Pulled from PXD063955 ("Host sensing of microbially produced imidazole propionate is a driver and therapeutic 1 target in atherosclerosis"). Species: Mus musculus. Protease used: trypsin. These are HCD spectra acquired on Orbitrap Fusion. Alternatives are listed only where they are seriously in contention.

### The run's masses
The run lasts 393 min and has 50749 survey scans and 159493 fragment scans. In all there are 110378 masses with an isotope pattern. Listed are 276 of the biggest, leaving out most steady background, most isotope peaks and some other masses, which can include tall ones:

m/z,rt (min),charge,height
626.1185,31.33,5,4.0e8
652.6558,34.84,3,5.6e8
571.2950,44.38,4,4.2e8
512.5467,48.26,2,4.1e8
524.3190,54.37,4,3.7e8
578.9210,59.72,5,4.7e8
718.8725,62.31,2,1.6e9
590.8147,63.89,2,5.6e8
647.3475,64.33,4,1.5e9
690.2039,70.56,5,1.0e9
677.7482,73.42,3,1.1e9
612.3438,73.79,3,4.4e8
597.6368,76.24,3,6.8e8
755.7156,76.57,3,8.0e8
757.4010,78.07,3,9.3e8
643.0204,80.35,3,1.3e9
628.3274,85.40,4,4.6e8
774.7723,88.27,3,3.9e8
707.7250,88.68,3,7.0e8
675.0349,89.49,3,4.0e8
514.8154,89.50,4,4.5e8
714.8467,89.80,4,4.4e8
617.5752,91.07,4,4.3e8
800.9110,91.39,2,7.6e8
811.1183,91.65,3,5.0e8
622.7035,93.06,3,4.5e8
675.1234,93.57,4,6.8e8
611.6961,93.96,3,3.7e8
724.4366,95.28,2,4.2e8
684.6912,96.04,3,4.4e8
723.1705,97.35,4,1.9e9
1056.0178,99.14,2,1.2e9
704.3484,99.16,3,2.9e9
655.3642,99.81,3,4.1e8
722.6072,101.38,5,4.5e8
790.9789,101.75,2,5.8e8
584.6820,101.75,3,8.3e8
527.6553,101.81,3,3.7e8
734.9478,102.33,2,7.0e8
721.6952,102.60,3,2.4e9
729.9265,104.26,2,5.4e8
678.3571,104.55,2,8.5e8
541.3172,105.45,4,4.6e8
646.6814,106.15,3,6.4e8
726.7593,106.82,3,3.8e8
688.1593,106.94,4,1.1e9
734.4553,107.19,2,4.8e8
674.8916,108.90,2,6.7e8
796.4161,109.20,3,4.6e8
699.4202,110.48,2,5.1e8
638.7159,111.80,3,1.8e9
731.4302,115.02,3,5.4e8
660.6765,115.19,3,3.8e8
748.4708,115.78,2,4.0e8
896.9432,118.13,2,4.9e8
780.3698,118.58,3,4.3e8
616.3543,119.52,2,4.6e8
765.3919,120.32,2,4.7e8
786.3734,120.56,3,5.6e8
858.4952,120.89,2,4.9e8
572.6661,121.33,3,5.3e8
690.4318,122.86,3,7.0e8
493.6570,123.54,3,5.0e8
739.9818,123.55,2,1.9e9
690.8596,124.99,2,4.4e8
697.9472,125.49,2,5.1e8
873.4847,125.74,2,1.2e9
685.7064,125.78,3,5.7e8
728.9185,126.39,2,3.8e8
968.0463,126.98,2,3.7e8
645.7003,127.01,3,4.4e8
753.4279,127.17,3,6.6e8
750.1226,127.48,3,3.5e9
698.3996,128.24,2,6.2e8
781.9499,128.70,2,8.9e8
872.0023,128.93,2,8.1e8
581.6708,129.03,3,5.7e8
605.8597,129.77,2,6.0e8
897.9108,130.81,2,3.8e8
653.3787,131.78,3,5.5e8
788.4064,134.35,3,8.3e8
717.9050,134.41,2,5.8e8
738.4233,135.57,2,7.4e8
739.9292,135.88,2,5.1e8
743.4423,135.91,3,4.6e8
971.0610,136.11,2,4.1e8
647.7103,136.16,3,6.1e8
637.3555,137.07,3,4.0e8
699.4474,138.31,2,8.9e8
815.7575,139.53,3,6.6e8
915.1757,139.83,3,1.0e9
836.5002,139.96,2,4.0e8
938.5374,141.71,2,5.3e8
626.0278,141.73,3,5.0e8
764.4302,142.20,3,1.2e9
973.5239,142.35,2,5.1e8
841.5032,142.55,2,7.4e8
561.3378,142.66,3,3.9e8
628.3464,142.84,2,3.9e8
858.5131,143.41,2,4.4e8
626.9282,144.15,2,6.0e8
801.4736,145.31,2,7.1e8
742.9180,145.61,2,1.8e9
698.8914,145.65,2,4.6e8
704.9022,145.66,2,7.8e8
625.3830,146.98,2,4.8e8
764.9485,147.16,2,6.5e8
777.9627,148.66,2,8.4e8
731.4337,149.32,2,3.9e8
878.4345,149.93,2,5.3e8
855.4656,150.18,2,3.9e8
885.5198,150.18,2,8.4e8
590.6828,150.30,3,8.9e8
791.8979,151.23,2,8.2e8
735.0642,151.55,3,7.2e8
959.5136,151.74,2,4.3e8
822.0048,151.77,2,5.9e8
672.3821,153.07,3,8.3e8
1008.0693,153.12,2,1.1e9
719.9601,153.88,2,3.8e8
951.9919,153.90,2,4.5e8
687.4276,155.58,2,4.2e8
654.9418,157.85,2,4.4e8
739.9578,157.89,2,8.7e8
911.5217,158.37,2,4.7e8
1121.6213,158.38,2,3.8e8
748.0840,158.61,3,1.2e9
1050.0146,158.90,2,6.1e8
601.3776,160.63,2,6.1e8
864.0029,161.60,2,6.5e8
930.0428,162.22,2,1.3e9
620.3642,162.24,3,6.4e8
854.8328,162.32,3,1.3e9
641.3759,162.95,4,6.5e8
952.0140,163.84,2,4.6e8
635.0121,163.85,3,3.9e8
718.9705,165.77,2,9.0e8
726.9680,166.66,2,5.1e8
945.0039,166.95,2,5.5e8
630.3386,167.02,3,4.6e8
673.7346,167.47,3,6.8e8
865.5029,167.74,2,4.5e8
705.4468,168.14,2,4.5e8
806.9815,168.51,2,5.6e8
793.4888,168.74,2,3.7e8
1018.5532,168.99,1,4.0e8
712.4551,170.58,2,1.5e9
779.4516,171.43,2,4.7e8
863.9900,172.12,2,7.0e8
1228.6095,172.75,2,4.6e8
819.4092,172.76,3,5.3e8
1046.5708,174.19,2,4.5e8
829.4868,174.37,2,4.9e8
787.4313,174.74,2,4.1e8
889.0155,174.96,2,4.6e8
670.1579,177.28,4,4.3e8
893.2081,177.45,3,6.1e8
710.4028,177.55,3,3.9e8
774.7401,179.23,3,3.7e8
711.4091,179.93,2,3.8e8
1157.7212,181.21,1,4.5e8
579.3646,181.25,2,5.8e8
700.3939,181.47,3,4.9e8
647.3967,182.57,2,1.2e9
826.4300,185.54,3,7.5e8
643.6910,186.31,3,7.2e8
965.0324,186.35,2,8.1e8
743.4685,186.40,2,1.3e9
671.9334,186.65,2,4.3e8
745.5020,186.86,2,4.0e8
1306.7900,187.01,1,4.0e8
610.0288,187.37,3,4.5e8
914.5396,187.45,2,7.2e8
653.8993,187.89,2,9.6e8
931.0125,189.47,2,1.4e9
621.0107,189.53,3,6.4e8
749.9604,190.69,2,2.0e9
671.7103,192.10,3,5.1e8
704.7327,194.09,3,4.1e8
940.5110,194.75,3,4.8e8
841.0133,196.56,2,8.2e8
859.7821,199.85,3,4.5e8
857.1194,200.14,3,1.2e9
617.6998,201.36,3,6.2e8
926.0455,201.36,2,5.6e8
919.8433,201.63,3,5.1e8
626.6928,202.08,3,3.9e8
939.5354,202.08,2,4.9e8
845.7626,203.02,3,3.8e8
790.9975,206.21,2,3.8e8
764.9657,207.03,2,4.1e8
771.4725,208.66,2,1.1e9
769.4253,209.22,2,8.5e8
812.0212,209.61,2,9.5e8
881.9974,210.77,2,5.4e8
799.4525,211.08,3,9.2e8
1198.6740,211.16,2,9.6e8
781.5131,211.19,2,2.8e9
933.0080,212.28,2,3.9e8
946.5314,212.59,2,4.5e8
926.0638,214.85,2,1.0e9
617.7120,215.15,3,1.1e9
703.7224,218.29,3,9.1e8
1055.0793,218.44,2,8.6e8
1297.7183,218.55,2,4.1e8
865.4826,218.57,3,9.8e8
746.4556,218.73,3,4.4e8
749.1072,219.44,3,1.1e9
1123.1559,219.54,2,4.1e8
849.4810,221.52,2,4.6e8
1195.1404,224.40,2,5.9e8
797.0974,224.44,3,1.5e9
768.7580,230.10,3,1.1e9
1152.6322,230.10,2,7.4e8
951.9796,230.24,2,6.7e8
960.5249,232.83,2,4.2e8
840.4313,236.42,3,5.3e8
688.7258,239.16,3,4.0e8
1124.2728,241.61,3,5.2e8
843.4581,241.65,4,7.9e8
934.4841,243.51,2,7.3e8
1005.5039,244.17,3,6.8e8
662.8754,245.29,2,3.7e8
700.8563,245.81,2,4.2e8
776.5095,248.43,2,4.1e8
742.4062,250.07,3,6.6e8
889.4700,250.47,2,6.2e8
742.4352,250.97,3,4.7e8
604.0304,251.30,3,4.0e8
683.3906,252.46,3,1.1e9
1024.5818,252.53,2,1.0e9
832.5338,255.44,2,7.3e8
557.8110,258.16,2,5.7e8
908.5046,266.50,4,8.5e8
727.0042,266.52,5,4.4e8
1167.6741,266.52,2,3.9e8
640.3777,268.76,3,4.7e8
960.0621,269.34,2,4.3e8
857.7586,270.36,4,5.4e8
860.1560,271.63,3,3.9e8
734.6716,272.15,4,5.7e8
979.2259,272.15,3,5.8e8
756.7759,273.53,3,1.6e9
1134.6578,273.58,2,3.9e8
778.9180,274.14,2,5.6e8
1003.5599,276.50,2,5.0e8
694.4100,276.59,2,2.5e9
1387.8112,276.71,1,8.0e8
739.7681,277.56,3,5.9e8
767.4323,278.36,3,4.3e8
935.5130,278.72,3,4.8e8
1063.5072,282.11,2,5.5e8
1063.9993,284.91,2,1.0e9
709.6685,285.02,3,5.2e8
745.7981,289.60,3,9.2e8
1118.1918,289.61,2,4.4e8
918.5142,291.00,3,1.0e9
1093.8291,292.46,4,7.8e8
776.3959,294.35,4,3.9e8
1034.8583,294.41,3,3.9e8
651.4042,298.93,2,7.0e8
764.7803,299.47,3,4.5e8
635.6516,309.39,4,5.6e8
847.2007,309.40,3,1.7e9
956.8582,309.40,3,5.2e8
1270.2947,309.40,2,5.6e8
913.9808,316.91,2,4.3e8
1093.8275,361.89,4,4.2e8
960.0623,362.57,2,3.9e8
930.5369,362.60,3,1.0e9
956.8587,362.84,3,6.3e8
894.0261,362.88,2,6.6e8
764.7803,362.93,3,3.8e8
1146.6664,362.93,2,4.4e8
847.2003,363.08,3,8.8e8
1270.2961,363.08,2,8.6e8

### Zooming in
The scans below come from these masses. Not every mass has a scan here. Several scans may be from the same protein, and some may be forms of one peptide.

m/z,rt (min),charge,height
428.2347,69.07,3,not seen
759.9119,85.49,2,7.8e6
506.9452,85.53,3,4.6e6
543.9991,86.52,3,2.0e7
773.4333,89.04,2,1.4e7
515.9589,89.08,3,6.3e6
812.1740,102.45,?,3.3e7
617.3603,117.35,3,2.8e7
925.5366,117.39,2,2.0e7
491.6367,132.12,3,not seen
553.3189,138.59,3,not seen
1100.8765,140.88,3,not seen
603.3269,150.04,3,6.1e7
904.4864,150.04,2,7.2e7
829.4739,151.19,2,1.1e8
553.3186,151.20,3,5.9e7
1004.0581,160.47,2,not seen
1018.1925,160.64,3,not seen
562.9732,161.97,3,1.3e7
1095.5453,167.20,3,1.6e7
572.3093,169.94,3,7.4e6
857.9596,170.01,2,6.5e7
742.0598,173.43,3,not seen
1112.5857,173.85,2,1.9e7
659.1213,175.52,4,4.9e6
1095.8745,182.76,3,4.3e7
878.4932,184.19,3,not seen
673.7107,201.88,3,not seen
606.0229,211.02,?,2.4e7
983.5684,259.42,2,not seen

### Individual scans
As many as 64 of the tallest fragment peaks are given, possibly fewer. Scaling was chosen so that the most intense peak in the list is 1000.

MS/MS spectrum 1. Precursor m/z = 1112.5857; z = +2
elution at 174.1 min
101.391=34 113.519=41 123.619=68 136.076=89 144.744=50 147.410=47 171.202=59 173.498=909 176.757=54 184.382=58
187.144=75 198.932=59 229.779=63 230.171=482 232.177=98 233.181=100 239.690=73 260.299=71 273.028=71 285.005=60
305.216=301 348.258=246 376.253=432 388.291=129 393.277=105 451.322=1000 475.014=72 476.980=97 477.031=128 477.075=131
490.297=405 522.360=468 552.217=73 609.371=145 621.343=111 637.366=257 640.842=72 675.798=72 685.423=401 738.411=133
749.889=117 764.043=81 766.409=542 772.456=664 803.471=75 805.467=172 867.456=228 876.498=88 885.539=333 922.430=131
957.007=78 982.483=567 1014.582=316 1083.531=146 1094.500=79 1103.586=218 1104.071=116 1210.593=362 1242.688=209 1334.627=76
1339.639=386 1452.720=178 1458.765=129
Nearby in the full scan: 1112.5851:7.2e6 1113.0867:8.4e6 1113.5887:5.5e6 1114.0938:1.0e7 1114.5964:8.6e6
First choice: [+304.2071]-ANFETDEVELSYAK[+304.2071] - high
Source protein: Heterogeneous nuclear ribonucleoprotein U (Hnrnpu, Q8VEK3)
Ions assigned: 136.08 Y immonium | 305.22 intact tag | 348.26 a1+ | 376.25 b1+ | 451.32 y1+ | 490.30 b2+ | 522.36 y2+ | 609.37 a3+ | 637.37 b3+ | 685.42 y3+ | 738.41 a4+ | 766.41 b4+ | 772.46 y4+ | 867.46 b5+ | 885.54 y5+ | 982.48 b6+ | 1014.58 y6+ | 1094.50 b7-NH3+ | 1103.59 p-H2O++ | 1104.07 p-NH3++ | 1210.59 b8+ | 1242.69 y8+ | 1339.64 b9+ | 1452.72 b10+ | 1458.77 y10+

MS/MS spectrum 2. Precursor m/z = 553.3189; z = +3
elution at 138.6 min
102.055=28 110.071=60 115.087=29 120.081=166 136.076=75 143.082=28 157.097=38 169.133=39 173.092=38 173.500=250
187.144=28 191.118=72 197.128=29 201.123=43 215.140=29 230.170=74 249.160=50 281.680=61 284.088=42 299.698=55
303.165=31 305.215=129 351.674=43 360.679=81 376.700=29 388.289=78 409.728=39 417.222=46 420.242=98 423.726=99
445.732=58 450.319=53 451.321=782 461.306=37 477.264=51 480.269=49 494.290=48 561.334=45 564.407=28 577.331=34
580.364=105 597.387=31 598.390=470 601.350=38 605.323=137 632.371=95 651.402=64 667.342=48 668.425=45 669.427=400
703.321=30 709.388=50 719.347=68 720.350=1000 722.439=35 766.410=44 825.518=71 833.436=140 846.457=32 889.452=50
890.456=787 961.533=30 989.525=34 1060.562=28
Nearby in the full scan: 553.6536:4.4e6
First choice: [+304.2071]-N[+0.9840]GQDLGVAFK[+304.2071] - high
Source protein: Heterogeneous nuclear ribonucleoprotein U (Hnrnpu, Q8VEK3)
Ions assigned: 120.08 F immonium | 157.10 internal GV | 299.70 y2++ | 305.22 intact tag | 420.24 b1+ | 451.32 y1+ | 477.26 b2+ | 577.33 a3+ | 598.39 y2+ | 605.32 b3+ | 669.43 y3+ | 703.32 b4-NH3+ | 720.35 b4+ | 825.52 y5+ | 833.44 b5+ | 890.46 b6+ | 961.53 a7+ | 989.53 b7+ | 1060.56 b8+

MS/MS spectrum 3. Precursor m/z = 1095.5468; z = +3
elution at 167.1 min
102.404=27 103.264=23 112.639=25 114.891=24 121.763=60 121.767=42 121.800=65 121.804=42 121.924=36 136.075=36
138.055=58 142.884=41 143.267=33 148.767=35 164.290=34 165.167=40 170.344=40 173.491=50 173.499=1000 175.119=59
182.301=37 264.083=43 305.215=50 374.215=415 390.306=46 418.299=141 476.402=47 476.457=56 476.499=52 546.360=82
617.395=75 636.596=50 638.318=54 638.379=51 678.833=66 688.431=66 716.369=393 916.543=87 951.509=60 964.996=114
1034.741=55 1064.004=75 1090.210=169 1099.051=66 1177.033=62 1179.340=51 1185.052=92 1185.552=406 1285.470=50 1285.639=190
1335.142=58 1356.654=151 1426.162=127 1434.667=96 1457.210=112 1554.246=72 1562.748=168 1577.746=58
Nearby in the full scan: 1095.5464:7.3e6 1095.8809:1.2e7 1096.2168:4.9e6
First choice: [+304.2071]-LQAALDNEAGGRPAMEPGNGSLDLGGDAAGR - fairly high
Source protein: Heterogeneous nuclear ribonucleoprotein U (Hnrnpu, Q8VEK3)
Ions assigned: 175.12 y1+ | 305.22 intact tag | 374.22 y4+ | 390.31 a1+ | 418.30 b1+ | 546.36 b2+ | 617.40 b3+ | 678.83 y15++ | 688.43 b4+ | 716.37 y8+ | 916.54 b6+ | 965.00 b16++ | 1099.05 b19++ | 1185.05 y25++ | 1185.55 y13-NH3+ | 1356.65 y15+

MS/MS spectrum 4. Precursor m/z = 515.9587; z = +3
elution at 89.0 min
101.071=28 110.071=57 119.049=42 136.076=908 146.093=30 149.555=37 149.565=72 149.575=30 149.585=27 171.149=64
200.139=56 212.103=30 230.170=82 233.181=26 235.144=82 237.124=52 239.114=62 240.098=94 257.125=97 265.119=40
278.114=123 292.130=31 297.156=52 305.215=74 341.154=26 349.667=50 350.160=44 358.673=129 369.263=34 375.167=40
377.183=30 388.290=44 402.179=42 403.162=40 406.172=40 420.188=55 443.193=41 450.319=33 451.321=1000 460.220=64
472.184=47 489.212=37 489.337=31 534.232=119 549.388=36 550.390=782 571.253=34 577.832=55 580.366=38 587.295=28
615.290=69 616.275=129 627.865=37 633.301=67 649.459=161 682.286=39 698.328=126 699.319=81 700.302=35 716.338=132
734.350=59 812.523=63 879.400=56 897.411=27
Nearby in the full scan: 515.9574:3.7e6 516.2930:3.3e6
First choice: QQYNVTYVVK[+304.2071] - high
Source protein: Filamin-B (Flnb, Q80X90)
Ions assigned: 101.07 a1+ | 136.08 Y immonium | 237.12 internal TY-CO | 239.11 b2-H2O+ | 240.10 b2-NH3+ | 257.13 b2+ | 265.12 internal TY | 278.11 internal YN | 292.13 internal QY | 305.22 intact tag | 377.18 internal YNV | 402.18 b3-H2O+ | 403.16 b3-NH3+ | 406.17 internal QYN | 420.19 b3+ | 451.32 y1+ | 534.23 b4+ | 550.39 y2+ | 615.29 b5-H2O+ | 616.28 b5-NH3+ | 633.30 b5+ | 649.46 y3+ | 716.34 b6-H2O+ | 734.35 b6+ | 812.52 y4+ | 879.40 b7-H2O+ | 897.41 b7+

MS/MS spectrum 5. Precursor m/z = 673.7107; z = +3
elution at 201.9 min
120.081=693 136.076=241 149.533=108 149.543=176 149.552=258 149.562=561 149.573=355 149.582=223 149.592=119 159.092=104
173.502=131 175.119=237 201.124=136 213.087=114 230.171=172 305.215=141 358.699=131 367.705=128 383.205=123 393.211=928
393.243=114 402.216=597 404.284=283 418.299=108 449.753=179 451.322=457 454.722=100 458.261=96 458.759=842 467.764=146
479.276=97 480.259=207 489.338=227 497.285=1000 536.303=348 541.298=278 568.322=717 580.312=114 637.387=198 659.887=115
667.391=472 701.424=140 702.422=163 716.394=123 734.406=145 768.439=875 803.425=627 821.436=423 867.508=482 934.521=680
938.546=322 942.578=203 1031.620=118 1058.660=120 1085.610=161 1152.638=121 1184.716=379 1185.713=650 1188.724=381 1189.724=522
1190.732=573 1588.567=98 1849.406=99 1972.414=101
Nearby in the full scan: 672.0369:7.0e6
First choice: [+304.2071]-SSGPTSLFAVTVAPPGAR - high
Source protein: Heterogeneous nuclear ribonucleoprotein U (Hnrnpu, Q8VEK3)
Ions assigned: 120.08 F immonium | 175.12 y1+ | 201.12 internal SL | 305.22 intact tag | 383.21 y4-NH3+ | 479.28 b2+ | 480.26 y5-NH3+ | 497.29 y5+ | 536.30 b3+ | 568.32 y6+ | 667.39 y7+ | 716.39 b5-H2O+ | 734.41 b5+ | 768.44 y8+ | 803.43 b6-H2O+ | 821.44 b6+ | 867.51 y9+ | 934.52 b7+ | 938.55 y10+ | 1085.61 y11+

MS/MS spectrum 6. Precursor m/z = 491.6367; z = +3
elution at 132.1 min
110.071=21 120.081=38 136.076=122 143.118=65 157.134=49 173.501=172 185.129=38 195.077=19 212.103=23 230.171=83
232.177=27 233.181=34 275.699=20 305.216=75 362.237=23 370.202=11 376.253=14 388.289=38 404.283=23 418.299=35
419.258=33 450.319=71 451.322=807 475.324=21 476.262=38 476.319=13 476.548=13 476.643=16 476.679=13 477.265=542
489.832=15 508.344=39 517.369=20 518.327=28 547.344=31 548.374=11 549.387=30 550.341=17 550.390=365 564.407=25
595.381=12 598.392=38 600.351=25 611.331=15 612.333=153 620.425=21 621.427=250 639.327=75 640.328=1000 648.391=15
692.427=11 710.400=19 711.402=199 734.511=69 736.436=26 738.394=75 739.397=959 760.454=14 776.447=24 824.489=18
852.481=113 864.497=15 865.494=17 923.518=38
First choice: [+304.2071]-GDYVLAVK[+304.2071] - high
Source protein: Filamin-B (Flnb, Q80X90)
Ions assigned: 136.08 Y immonium | 157.13 internal LA-CO | 185.13 internal LA | 275.70 y2++ | 305.22 intact tag | 362.24 b1+ | 451.32 y1+ | 477.27 b2+ | 550.39 y2+ | 612.33 a3+ | 621.43 y3+ | 640.33 b3+ | 711.40 a4+ | 734.51 y4+ | 739.40 b4+ | 824.49 a5+ | 852.48 b5+ | 923.52 b6+

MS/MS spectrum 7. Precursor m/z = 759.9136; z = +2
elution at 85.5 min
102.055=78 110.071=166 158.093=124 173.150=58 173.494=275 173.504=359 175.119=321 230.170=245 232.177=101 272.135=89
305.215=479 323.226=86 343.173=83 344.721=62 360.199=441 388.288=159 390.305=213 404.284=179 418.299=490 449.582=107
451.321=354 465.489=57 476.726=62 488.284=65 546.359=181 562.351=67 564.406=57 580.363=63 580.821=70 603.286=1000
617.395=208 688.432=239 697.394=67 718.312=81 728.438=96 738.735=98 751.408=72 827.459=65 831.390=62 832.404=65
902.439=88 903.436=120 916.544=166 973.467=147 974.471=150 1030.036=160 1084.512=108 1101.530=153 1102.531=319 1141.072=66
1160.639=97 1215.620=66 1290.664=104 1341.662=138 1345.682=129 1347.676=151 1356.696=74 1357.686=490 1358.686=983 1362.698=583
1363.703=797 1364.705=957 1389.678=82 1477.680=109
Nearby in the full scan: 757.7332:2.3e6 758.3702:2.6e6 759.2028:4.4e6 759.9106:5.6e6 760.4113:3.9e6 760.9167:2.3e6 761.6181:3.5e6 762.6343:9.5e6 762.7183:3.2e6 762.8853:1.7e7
Compared with scan 3, this peptide measures about 1765.81 Da lighter. Recurring here: scan 3's b1+, b2+, b3+, b4+, b6+ and y1+.
First choice: [+304.2071]-LQAALDNEAGGR - high
Source protein: Heterogeneous nuclear ribonucleoprotein U (Hnrnpu, Q8VEK3)
Ions assigned: 102.06 E immonium | 158.09 y1-NH3+ | 175.12 y1+ | 272.14 y3-NH3+ | 305.22 intact tag | 343.17 y4-NH3+ | 360.20 y4+ | 390.31 a1+ | 418.30 b1+ | 546.36 b2+ | 603.29 y6+ | 617.40 b3+ | 688.43 b4+ | 718.31 y7+ | 751.41 p-NH3++ | 831.39 y8+ | 902.44 y9+ | 916.54 b6+ | 973.47 y10+ | 974.47 y10+ iso1 | 1084.51 y11-NH3+ | 1101.53 y11+

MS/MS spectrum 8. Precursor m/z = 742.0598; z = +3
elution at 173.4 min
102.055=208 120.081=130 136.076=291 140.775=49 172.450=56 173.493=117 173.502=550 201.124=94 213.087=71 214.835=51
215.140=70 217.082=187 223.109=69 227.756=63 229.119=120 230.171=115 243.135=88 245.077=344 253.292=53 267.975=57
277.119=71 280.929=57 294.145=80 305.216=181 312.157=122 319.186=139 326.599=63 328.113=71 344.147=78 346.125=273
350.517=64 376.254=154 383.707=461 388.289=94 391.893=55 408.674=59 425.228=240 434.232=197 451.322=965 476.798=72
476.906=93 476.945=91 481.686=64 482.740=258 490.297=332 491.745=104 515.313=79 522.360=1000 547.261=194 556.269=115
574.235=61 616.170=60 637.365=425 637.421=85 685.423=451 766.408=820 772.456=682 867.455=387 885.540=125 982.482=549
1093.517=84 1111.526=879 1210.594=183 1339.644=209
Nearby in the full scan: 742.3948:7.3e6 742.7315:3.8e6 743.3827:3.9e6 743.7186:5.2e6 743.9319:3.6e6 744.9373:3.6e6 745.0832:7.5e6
Same neutral mass as scan 1, at another charge. The peaks in common include that scan's b6+, b8+, b9+, y1+, y2+, y3+, y4+ and y5+.
First choice: [+304.2071]-ANFETDEVELSYAK[+304.2071] - high
Source protein: Heterogeneous nuclear ribonucleoprotein U (Hnrnpu, Q8VEK3)
Ions assigned: 102.06 E immonium | 120.08 F immonium | 136.08 Y immonium | 201.12 internal LS | 215.14 internal EL-CO | 217.08 internal TD | 229.12 internal EV | 243.14 internal EL | 245.08 internal DE | 277.12 internal FE | 305.22 intact tag | 328.11 internal ETD-H2O | 344.15 internal DEV | 346.13 internal ETD | 376.25 b1+ | 451.32 y1+ | 490.30 b2+ | 522.36 y2+ | 637.37 b3+ | 685.42 y3+ | 766.41 b4+ | 772.46 y4+ | 867.46 b5+ | 885.54 y5+ | 982.48 b6+ | 1093.52 b7-H2O+ | 1111.53 b7+ | 1210.59 b8+ | 1339.64 b9+

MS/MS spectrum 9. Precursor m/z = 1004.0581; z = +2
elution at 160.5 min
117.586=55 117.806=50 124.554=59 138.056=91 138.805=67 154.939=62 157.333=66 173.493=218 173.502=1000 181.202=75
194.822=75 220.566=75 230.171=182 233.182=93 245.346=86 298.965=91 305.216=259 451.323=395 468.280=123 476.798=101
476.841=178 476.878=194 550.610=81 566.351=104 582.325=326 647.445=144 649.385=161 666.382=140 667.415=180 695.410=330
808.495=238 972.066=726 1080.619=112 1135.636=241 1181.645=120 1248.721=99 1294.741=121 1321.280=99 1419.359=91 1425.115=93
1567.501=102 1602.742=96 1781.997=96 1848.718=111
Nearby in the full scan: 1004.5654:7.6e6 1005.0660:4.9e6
First choice: [+304.2071]-YNILGTNTIM[+15.9949]DK[+304.2071] - high
Source protein: Heterogeneous nuclear ribonucleoprotein U (Hnrnpu, Q8VEK3)
Ions assigned: 305.22 intact tag | 451.32 y1+ | 468.28 b1+ | 566.35 y2+ | 582.33 b2+ | 649.39 y3-CH4SO+ | 667.42 a3+ | 695.41 b3+ | 808.50 b4+ | 972.07 p-CH4SO++ | 1080.62 b7+ | 1135.64 y8-CH4SO+ | 1248.72 y9-CH4SO+ | 1294.74 b9+

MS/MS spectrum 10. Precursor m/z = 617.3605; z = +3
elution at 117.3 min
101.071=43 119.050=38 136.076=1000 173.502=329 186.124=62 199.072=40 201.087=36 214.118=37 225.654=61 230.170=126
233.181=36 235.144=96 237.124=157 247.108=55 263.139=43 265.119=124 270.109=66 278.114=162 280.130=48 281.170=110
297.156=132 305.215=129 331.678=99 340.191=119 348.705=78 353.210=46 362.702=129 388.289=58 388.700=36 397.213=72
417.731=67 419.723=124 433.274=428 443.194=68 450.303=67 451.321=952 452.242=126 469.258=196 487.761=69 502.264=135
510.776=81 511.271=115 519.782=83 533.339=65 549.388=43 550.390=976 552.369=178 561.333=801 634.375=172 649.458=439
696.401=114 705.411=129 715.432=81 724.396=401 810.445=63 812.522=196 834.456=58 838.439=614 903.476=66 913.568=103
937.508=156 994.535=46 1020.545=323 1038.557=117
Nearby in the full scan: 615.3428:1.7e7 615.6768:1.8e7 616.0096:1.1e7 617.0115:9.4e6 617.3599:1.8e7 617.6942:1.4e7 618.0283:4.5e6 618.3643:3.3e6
Compared with scan 4, the neutral mass is about 304.21 Da heavier. The peaks in common include scan 4's y1+, y2+, y3+ and y4+. Shifted by that mass: scan 4's b2+ to 561.33, b3+ to 724.40, b4+ to 838.44, b5+ to 937.51, b6+ to 1038.56.
First choice: [+304.2071]-QQYNVTYVVK[+304.2071] - high
Source protein: Filamin-B (Flnb, Q80X90)
Ions assigned: 101.07 Q immonium | 136.08 Y immonium | 186.12 internal NV-CO | 214.12 internal NV | 235.14 internal YV-CO | 237.12 internal TY-CO | 247.11 internal TY-H2O | 263.14 internal YV | 265.12 internal TY | 278.11 internal YN | 305.22 intact tag | 433.27 b1+ | 451.32 y1+ | 533.34 a2+ | 550.39 y2+ | 561.33 b2+ | 649.46 y3+ | 696.40 a3+ | 724.40 b3+ | 810.45 a4+ | 812.52 y4+ | 838.44 b4+ | 913.57 y5+ | 937.51 b5+ | 1020.55 b6-H2O+ | 1038.56 b6+

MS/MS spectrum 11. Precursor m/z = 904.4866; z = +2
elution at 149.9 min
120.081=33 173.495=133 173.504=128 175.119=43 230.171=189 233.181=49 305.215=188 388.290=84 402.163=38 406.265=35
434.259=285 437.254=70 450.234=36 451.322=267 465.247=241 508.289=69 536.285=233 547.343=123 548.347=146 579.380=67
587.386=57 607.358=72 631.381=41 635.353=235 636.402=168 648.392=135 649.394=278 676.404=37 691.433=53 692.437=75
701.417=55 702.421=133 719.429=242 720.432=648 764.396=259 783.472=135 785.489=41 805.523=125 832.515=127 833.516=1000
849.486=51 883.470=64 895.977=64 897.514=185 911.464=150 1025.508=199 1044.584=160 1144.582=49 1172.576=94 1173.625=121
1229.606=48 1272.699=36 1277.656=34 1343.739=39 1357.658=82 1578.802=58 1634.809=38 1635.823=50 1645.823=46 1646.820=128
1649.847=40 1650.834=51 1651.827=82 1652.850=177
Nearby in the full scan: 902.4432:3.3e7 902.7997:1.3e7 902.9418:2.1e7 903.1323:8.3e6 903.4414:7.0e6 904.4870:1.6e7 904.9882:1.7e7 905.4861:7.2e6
First choice: [+304.2071]-C[+57.0215]AVEFNFGQK[+304.2071] - high
Source protein: Heterogeneous nuclear ribonucleoprotein U (Hnrnpu, Q8VEK3)
Ions assigned: 120.08 F immonium | 305.22 intact tag | 437.25 a1+ | 451.32 y1+ | 465.25 b1+ | 508.29 a2+ | 536.29 b2+ | 579.38 y2+ | 607.36 a3+ | 635.35 b3+ | 636.40 y3+ | 764.40 b4+ | 783.47 y4+ | 883.47 a5+ | 895.98 p-NH3++ | 897.51 y5+ | 911.46 b5+ | 1025.51 b6+ | 1044.58 y6+ | 1144.58 a7+ | 1172.58 b7+ | 1173.63 y7+ | 1229.61 b8+ | 1272.70 y8+ | 1343.74 y9+ | 1357.66 b9+

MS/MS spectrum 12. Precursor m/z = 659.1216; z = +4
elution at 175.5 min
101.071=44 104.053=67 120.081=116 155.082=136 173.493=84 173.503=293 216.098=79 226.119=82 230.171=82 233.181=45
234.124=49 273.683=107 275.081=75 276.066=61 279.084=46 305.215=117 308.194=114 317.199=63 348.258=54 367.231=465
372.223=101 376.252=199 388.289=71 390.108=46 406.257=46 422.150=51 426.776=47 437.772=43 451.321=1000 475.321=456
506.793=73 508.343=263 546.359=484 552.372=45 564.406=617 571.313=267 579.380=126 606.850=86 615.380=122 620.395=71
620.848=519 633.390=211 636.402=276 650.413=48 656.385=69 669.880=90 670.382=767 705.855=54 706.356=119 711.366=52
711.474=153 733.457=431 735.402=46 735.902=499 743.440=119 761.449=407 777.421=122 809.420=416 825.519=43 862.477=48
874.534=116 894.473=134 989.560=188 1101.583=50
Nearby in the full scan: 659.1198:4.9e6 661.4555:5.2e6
First choice: [+304.2071]-K[+304.2071]DC[+57.0215]EVVMM[+15.9949]IGLPGAGK[+304.2071] - fairly high
Source protein: Heterogeneous nuclear ribonucleoprotein U (Hnrnpu, Q8VEK3)
Ions assigned: 104.05 M immonium | 155.08 internal PG | 226.12 internal PGA | 276.07 internal DC[+57.0215] | 279.08 internal MM[+15.9949] | 305.22 intact tag | 367.23 y5++ | 426.78 b2++ | 451.32 y1+ | 506.79 b3++ | 508.34 y2+ | 571.31 b4++ | 579.38 y3+ | 620.85 b5++ | 636.40 y4+ | 670.38 b6++ | 733.46 y5+ | 735.90 b7++ | 809.42 b8++ | 894.47 b10++
Probably co-isolated: [+304.2071]-AVASQLDC[+57.0215]NFLK[+304.2071], charge 3, m/z 658.70; its peaks: 475.32 b2+ | 546.36 b3+ | 564.41 y2+ | 633.39 b4+ | 711.47 y3+ | 761.45 b5+ | 825.52 y4+ | 874.53 b6+ | 989.56 b7+

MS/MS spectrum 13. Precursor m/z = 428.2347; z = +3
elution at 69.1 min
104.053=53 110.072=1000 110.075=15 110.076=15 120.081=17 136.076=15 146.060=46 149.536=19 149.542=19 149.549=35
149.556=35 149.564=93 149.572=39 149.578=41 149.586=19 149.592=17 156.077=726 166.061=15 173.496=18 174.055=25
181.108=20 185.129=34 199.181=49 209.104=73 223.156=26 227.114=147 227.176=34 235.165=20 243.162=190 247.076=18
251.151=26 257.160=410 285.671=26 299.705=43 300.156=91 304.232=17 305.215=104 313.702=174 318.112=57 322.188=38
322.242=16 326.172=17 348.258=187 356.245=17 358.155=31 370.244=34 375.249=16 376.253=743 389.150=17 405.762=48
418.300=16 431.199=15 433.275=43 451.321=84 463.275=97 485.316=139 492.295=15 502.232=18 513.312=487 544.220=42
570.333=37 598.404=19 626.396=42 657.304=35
First choice: [+304.2071]-AHLFYDGR - low
Source protein: Neuronal acetylcholine receptor subunit alpha-4 (Chrna4, O70174), if the peptide is right
Ions assigned: 110.07 H immonium | 120.08 F immonium | 136.08 Y immonium | 223.16 internal HL-CO | 251.15 internal HL | 257.16 b2++ | 305.22 intact tag | 313.70 b3++ | 348.26 a1+ | 376.25 b1+ | 485.32 a2+ | 513.31 b2+ | 598.40 a3+ | 626.40 b3+ | 657.30 y5+

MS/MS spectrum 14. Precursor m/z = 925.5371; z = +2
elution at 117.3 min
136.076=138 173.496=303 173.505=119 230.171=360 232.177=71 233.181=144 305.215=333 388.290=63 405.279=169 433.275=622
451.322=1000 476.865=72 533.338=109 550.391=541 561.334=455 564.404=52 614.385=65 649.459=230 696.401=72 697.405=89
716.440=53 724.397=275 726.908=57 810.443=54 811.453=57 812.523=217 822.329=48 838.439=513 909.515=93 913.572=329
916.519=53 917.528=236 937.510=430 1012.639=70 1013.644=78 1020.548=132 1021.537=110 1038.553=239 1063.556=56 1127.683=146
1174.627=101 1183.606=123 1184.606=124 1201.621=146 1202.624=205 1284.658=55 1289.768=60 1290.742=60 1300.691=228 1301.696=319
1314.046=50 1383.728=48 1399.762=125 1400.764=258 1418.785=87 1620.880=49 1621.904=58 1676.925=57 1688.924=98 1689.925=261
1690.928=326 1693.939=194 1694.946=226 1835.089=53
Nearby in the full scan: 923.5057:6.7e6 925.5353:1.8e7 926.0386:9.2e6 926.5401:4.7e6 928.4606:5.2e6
The same neutral mass as scan 10, in a different charge state and at about the same time. Shared peaks include that scan's b4+, b5+, b6+, y1+, y2+, y3+, y4+ and y5+.
First choice: [+304.2071]-QQYNVTYVVK[+304.2071] - high
Source protein: Filamin-B (Flnb, Q80X90)
Ions assigned: 136.08 Y immonium | 305.22 intact tag | 405.28 a1+ | 433.28 b1+ | 451.32 y1+ | 533.34 a2+ | 550.39 y2+ | 561.33 b2+ | 649.46 y3+ | 696.40 a3+ | 724.40 b3+ | 810.44 a4+ | 812.52 y4+ | 838.44 b4+ | 909.52 a5+ | 913.57 y5+ | 937.51 b5+ | 1012.64 y6+ | 1013.64 y6+ iso1 | 1020.55 b6-H2O+ | 1021.54 b6-NH3+ | 1038.55 b6+ | 1183.61 b7-H2O+ | 1184.61 b7-NH3+ | 1201.62 b7+ | 1202.62 b7+ iso1 | 1300.69 b8+ | 1301.70 b8+ iso1 | 1399.76 b9+

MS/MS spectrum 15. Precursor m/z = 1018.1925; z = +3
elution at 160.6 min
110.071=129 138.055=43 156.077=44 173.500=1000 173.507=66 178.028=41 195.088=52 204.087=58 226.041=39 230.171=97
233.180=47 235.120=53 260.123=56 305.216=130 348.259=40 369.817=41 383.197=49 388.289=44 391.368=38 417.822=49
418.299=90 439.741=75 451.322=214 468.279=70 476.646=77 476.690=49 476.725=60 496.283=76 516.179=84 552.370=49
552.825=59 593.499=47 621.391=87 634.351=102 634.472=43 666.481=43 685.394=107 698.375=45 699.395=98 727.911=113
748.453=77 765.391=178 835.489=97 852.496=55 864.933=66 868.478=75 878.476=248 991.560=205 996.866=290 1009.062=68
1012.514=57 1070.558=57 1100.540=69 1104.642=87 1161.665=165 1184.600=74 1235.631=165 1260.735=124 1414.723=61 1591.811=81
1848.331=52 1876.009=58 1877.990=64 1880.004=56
First choice: [+304.2071]-AGSNMLLIGVHGPTTPC[+57.0215]EEVSM[+15.9949]K[+304.2071] - high
Source protein: Filamin-B (Flnb, Q80X90)
Ions assigned: 110.07 H immonium | 305.22 intact tag | 348.26 a1+ | 451.32 y1+ | 516.18 internal PC[+57.0215]EE | 621.39 y3-CH4SO+ | 634.35 b4+ | 685.39 y3+ | 699.40 b11++ | 727.91 b12++ | 765.39 b5+ | 868.48 b15-H2O++ | 878.48 b6+ | 991.56 b7+ | 996.87 p-CH4SO+++ | 1012.51 p-NH3+++ | 1070.56 b18++ | 1104.64 b8+ | 1161.67 b9+ | 1184.60 b20++ | 1235.63 y8-CH4SO+ | 1260.74 b10+ | 1591.81 y12-CH4SO+

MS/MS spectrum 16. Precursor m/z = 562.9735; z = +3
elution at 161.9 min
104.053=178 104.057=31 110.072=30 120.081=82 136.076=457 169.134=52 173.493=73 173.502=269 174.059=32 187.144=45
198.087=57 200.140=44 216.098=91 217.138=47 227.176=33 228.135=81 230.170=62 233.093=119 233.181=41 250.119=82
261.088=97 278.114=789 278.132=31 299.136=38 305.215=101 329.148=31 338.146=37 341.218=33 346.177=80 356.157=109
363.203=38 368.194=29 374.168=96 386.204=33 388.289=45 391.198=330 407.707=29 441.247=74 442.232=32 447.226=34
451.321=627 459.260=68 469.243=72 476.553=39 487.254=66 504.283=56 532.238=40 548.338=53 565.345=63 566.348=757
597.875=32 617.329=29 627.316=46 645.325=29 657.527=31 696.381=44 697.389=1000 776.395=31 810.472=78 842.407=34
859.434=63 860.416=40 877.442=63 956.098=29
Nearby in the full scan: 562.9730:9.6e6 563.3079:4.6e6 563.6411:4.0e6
First choice: YNILGTNTIMDK[+304.2071] - high
Source protein: Heterogeneous nuclear ribonucleoprotein U (Hnrnpu, Q8VEK3)
Ions assigned: 104.05 M immonium | 136.08 Y immonium | 198.09 internal TN-H2O | 200.14 internal NI-CO | 216.10 internal TN | 227.18 internal IL | 228.14 internal NI | 250.12 a2+ | 261.09 b2-NH3+ | 278.11 b2+ | 305.22 intact tag | 341.22 internal NIL | 346.18 internal TIM | 363.20 a3+ | 374.17 b3-NH3+ | 386.20 internal LGTN | 391.20 b3+ | 451.32 y1+ | 487.25 b4-NH3+ | 504.28 b4+ | 548.34 y2-H2O+ | 566.35 y2+ | 645.33 b6-NH3+ | 697.39 y3+ | 776.40 b7+ | 810.47 y4+ | 859.43 b8-H2O+ | 860.42 b8-NH3+ | 877.44 b8+

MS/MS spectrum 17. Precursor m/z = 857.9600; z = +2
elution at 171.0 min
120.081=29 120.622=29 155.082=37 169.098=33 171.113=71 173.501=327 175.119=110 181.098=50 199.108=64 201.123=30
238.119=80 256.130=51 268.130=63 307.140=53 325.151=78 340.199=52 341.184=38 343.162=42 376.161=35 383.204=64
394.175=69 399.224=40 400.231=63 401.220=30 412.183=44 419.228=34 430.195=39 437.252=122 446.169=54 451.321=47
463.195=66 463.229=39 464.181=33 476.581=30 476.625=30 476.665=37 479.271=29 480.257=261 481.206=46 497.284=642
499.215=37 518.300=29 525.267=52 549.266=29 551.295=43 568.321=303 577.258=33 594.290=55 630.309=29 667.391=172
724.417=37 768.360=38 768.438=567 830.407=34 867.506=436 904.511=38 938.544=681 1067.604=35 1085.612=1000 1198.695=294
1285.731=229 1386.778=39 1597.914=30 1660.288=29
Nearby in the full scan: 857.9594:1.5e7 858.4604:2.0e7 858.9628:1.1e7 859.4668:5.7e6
Compared with scan 5, the neutral mass is about 304.20 Da lighter. Shared peaks include that scan's y1+, y5+, y6+, y7+, y8+, y9+, y10+ and y11+. Shifted by that mass: scan 5's b5+ to 430.20, b7+ to 630.31.
First choice: SSGPTSLFAVTVAPPGAR - high
Source protein: Heterogeneous nuclear ribonucleoprotein U (Hnrnpu, Q8VEK3)
Ions assigned: 120.08 F immonium | 155.08 internal GP | 169.10 internal AP | 171.11 internal AV | 175.12 y1+ | 181.10 internal PT-H2O | 199.11 internal PT | 201.12 internal SL | 238.12 internal GPT-H2O | 256.13 internal GPT | 343.16 internal SGPT | 383.20 y4-NH3+ | 399.22 internal PTSL | 400.23 y4+ | 412.18 b5-H2O+ | 419.23 internal SLFA | 430.20 b5+ | 480.26 y5-NH3+ | 497.28 y5+ | 499.22 b6-H2O+ | 551.30 y6-NH3+ | 568.32 y6+ | 630.31 b7+ | 667.39 y7+ | 768.44 y8+ | 830.41 b9-H2O+ | 867.51 y9+ | 938.54 y10+ | 1067.60 y11-H2O+ | 1085.61 y11+ | 1198.70 y12+ | 1285.73 y13+ | 1386.78 y14+

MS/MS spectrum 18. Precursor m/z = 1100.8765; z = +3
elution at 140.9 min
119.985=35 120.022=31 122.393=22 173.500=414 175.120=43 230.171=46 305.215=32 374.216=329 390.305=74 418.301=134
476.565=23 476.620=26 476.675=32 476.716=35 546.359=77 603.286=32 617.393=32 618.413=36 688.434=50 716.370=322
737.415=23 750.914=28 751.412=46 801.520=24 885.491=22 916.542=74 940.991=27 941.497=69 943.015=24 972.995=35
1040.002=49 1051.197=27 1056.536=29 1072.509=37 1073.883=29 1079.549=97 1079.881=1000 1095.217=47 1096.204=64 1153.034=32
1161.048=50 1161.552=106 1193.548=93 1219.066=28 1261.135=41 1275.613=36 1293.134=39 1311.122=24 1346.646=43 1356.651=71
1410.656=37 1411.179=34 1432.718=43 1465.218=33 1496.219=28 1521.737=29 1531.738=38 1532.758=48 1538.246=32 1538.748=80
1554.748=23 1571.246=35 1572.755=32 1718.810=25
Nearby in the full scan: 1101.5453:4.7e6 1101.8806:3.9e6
Relative to scan 3, this peptide measures about 15.99 Da heavier. Recurring here: that scan's b2+, b3+, b4+, b6+, y1+, y4+, y8+ and y15+. Moved by the same mass, divided by the ion's charge: scan 3's b16++ to 973.00.
First choice: [+304.2071]-LQAALDNEAGGRPAM[+15.9949]EPGNGSLDLGGDAAGR - fairly high
Source protein: Heterogeneous nuclear ribonucleoprotein U (Hnrnpu, Q8VEK3)
Ions assigned: 175.12 y1+ | 305.22 intact tag | 374.22 y4+ | 390.31 a1+ | 418.30 b1+ | 546.36 b2+ | 603.29 y7+ | 617.39 b3+ | 688.43 b4+ | 716.37 y8+ | 750.91 b12++ | 751.41 b12++ iso1 | 801.52 b5+ | 916.54 b6+ | 973.00 b16++ | 1079.55 p-CH4SO+++ | 1095.22 p-NH3+++ | 1293.13 b23++ | 1356.65 y15+ | 1554.75 b30-H2O++

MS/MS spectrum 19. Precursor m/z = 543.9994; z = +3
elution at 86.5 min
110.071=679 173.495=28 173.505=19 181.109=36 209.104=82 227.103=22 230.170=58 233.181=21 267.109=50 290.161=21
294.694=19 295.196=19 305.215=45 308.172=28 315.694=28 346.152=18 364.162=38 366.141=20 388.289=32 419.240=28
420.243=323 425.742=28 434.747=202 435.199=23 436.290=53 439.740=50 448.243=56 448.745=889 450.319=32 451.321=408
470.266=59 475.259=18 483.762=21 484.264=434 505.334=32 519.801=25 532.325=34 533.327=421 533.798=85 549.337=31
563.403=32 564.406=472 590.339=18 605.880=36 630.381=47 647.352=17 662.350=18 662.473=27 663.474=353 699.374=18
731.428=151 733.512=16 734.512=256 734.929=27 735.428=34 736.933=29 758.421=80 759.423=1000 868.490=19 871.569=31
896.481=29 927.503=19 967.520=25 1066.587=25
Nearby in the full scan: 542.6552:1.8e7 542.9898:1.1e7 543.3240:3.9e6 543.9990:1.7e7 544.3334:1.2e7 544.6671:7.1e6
First choice: [+304.2071]-DLPEHAVLK[+304.2071] - high
Source protein: Heterogeneous nuclear ribonucleoprotein U (Hnrnpu, Q8VEK3)
Ions assigned: 110.07 H immonium | 181.11 internal HA-CO | 209.10 internal HA | 227.10 internal PE | 267.11 internal EH | 305.22 intact tag | 308.17 internal HAV | 346.15 internal PEH-H2O | 364.16 internal PEH | 420.24 b1+ | 435.20 internal PEHA | 436.29 y5++ | 439.74 b5-H2O++ | 448.75 b5++ | 451.32 y1+ | 475.26 b6-H2O++ | 484.26 b6++ | 505.33 a2+ | 533.33 b2+ | 533.80 b7++ | 549.34 y7++ | 564.41 y2+ | 590.34 b8++ | 605.88 y8++ | 630.38 b3+ | 647.35 internal PEHAVL | 663.47 y3+ | 731.43 a4+ | 734.51 y4+ | 759.42 b4+ | 868.49 a5+ | 871.57 y5+ | 896.48 b5+ | 967.52 b6+ | 1066.59 b7+

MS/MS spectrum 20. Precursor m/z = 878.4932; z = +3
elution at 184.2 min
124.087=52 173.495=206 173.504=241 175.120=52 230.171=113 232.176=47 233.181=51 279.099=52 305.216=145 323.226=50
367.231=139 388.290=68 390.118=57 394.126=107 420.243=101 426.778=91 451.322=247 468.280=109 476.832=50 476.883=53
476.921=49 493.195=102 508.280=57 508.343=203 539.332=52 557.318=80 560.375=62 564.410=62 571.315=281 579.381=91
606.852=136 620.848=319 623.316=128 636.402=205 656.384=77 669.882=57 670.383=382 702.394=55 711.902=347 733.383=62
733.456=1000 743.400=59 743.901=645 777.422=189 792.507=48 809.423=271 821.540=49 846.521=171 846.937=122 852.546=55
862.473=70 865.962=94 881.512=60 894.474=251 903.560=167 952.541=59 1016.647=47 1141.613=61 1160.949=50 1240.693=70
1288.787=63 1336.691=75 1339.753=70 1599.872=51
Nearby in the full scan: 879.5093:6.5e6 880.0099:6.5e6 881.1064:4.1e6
The same neutral mass as scan 12, at another charge, but 9 min later. A modification may sit on another residue here, which would move the fragments between the two sites. Recurring here: that scan's b8++, b10++, y1+, y2+, y3+, y4+, y5+ and y5++.
First choice: [+304.2071]-K[+304.2071]DC[+57.0215]EVVM[+15.9949]MIGLPGAGK[+304.2071] - fairly high
Source protein: Heterogeneous nuclear ribonucleoprotein U (Hnrnpu, Q8VEK3)
Ions assigned: 305.22 intact tag | 367.23 y5++ | 426.78 b2++ | 451.32 y1+ | 508.34 y2+ | 571.32 b4++ | 579.38 y3+ | 620.85 b5++ | 636.40 y4+ | 670.38 b6++ | 733.46 y5+ | 743.90 b7++ | 809.42 b8++ | 852.55 b2+ | 865.96 b9++ | 894.47 b10++ | 903.56 y7+ | 1016.65 y8+ | 1141.61 b4+ | 1240.69 b5+ | 1339.75 b6+

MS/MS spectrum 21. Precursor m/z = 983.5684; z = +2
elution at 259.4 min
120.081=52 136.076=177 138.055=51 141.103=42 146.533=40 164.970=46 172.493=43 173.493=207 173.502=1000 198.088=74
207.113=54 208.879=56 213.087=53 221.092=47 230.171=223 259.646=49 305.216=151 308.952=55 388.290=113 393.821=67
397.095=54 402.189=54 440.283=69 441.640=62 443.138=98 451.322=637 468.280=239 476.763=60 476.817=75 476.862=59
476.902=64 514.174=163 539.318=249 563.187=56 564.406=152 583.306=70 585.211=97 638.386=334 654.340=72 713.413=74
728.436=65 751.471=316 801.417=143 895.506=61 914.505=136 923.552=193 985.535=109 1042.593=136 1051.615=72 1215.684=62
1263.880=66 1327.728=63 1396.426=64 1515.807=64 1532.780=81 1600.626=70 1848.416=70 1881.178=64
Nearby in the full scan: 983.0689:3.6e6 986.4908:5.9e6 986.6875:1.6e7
First choice: [+304.2071]-YAVLYQPLFDK[+304.2071] with an M+1 precursor - fairly high
Source protein: Nucleosome assembly protein 1-like 1 (Nap1l1, P28656)
Ions assigned: 120.08 F immonium | 136.08 Y immonium | 305.22 intact tag | 440.28 a1+ | 451.32 y1+ | 468.28 b1+ | 539.32 b2+ | 638.39 b3+ | 713.41 y3+ | 751.47 b4+ | 923.55 y5+ | 1042.59 b6+ | 1051.62 y6+

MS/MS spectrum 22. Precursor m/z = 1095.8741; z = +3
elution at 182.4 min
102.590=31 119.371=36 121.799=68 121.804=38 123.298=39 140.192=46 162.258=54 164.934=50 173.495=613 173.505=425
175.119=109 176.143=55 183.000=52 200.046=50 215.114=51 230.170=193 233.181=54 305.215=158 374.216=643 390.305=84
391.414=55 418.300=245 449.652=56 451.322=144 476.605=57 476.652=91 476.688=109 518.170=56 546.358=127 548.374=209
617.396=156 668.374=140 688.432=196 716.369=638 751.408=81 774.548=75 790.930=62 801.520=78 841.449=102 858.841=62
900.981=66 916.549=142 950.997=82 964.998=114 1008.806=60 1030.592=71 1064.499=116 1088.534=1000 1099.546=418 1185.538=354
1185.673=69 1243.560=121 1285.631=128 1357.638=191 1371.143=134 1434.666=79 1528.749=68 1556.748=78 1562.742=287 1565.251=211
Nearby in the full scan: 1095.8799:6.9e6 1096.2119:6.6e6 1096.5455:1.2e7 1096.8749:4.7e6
First choice: [+304.2071]-LQAALDNEAGGRPAMEPGN[+0.9840]GSLDLGGDAAGR - low
Source protein: Heterogeneous nuclear ribonucleoprotein U (Hnrnpu, Q8VEK3), if the peptide is right
Ions assigned: 175.12 y1+ | 215.11 y2-NH3+ | 305.22 intact tag | 374.22 y4+ | 390.31 a1+ | 418.30 b1+ | 546.36 b2+ | 617.40 b3+ | 688.43 b4+ | 716.37 y8+ | 790.93 b13-NH3++ | 801.52 b5+ | 916.55 b6+ | 965.00 b16++ | 1030.59 b7+ | 1088.53 y12+ | 1099.55 b19++ | 1185.54 y25++ | 1243.56 y14-NH3+ | 1285.63 b23++ | 1357.64 y15+ | 1434.67 y30++

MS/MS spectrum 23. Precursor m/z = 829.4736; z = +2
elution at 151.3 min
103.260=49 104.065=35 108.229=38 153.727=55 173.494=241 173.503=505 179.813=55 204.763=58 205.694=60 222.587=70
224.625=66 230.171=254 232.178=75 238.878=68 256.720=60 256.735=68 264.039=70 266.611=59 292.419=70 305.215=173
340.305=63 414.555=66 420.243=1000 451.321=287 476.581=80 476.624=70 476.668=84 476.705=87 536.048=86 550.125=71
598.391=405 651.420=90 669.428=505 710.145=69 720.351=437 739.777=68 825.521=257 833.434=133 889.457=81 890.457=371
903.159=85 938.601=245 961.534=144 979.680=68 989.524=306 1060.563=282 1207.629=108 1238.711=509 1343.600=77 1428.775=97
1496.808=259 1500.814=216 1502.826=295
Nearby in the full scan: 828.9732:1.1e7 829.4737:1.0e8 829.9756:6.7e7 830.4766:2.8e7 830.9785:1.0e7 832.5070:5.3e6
The same neutral mass as scan 2, in a different charge state, but 13 min later. The peaks in common include that scan's b5+, b6+, b7+, b8+, y1+, y2+, y3+ and y5+.
First choice: [+304.2071]-N[+0.9840]GQDLGVAFK[+304.2071] - high
Source protein: Heterogeneous nuclear ribonucleoprotein U (Hnrnpu, Q8VEK3)
Ions assigned: 305.22 intact tag | 420.24 b1+ | 451.32 y1+ | 598.39 y2+ | 651.42 y3-H2O+ | 669.43 y3+ | 720.35 b4+ | 825.52 y5+ | 833.43 b5+ | 890.46 b6+ | 938.60 y6+ | 961.53 a7+ | 989.52 b7+ | 1060.56 b8+ | 1207.63 b9+ | 1238.71 y9+

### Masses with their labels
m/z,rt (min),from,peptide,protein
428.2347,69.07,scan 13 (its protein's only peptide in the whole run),[+304.2071]-AHLFYDGR (only a guess),"Chrna4, if the peptide is right (rests on one peptide)"
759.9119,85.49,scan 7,[+304.2071]-LQAALDNEAGGR,Hnrnpu
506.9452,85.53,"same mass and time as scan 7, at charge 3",[+304.2071]-LQAALDNEAGGR,Hnrnpu
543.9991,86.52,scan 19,[+304.2071]-DLPEHAVLK[+304.2071],Hnrnpu
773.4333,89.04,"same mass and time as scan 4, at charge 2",QQYNVTYVVK[+304.2071],Flnb
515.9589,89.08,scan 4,QQYNVTYVVK[+304.2071],Flnb
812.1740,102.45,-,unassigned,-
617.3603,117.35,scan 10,[+304.2071]-QQYNVTYVVK[+304.2071],Flnb
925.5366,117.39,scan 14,[+304.2071]-QQYNVTYVVK[+304.2071],Flnb
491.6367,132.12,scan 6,[+304.2071]-GDYVLAVK[+304.2071],Flnb
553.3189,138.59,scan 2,[+304.2071]-N[+0.9840]GQDLGVAFK[+304.2071],Hnrnpu
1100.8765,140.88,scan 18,[+304.2071]-LQAALDNEAGGRPAM[+15.9949]EPGNGSLDLGGDAAGR,Hnrnpu
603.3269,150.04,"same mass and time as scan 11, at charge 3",[+304.2071]-C[+57.0215]AVEFNFGQK[+304.2071],Hnrnpu
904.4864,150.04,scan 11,[+304.2071]-C[+57.0215]AVEFNFGQK[+304.2071],Hnrnpu
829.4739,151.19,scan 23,[+304.2071]-N[+0.9840]GQDLGVAFK[+304.2071],Hnrnpu
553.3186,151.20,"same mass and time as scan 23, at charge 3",[+304.2071]-N[+0.9840]GQDLGVAFK[+304.2071],Hnrnpu
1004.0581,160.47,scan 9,[+304.2071]-YNILGTNTIM[+15.9949]DK[+304.2071],Hnrnpu
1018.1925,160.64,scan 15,[+304.2071]-AGSNMLLIGVHGPTTPC[+57.0215]EEVSM[+15.9949]K[+304.2071],Flnb
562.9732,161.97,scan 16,YNILGTNTIMDK[+304.2071],Hnrnpu
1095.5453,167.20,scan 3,[+304.2071]-LQAALDNEAGGRPAMEPGNGSLDLGGDAAGR,Hnrnpu
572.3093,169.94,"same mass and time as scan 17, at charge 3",SSGPTSLFAVTVAPPGAR,Hnrnpu
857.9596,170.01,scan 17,SSGPTSLFAVTVAPPGAR,Hnrnpu
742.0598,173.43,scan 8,[+304.2071]-ANFETDEVELSYAK[+304.2071],Hnrnpu
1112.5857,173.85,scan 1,[+304.2071]-ANFETDEVELSYAK[+304.2071],Hnrnpu
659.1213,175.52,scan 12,[+304.2071]-K[+304.2071]DC[+57.0215]EVVMM[+15.9949]IGLPGAGK[+304.2071],Hnrnpu
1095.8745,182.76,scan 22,[+304.2071]-LQAALDNEAGGRPAMEPGN[+0.9840]GSLDLGGDAAGR (only a guess),"Hnrnpu, if the peptide is right"
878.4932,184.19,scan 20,[+304.2071]-K[+304.2071]DC[+57.0215]EVVM[+15.9949]MIGLPGAGK[+304.2071],Hnrnpu
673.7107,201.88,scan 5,[+304.2071]-SSGPTSLFAVTVAPPGAR,Hnrnpu
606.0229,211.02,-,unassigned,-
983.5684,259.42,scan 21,[+304.2071]-YAVLYQPLFDK[+304.2071] with an M+1 precursor,Nap1l1

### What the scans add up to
- Scans 1, 2, 3, 5, 7, 8, 9, 11, 12, 16, 17, 18, 19, 20 and 23: 9 peptides of Heterogeneous nuclear ribonucleoprotein U (Hnrnpu, Q8VEK3). These scans cover residues 38-68, 182-199, 386-409, 429-438, 471-486, 501-512 and 603-611 of its 800 residues. Scan 22 may belong here too.
- Scans 4, 6, 10, 14 and 15: 3 peptides of Filamin-B (Flnb, Q80X90). These scans cover residues 2540-2562, 2567-2576 and 2579-2586 of its 2602 residues.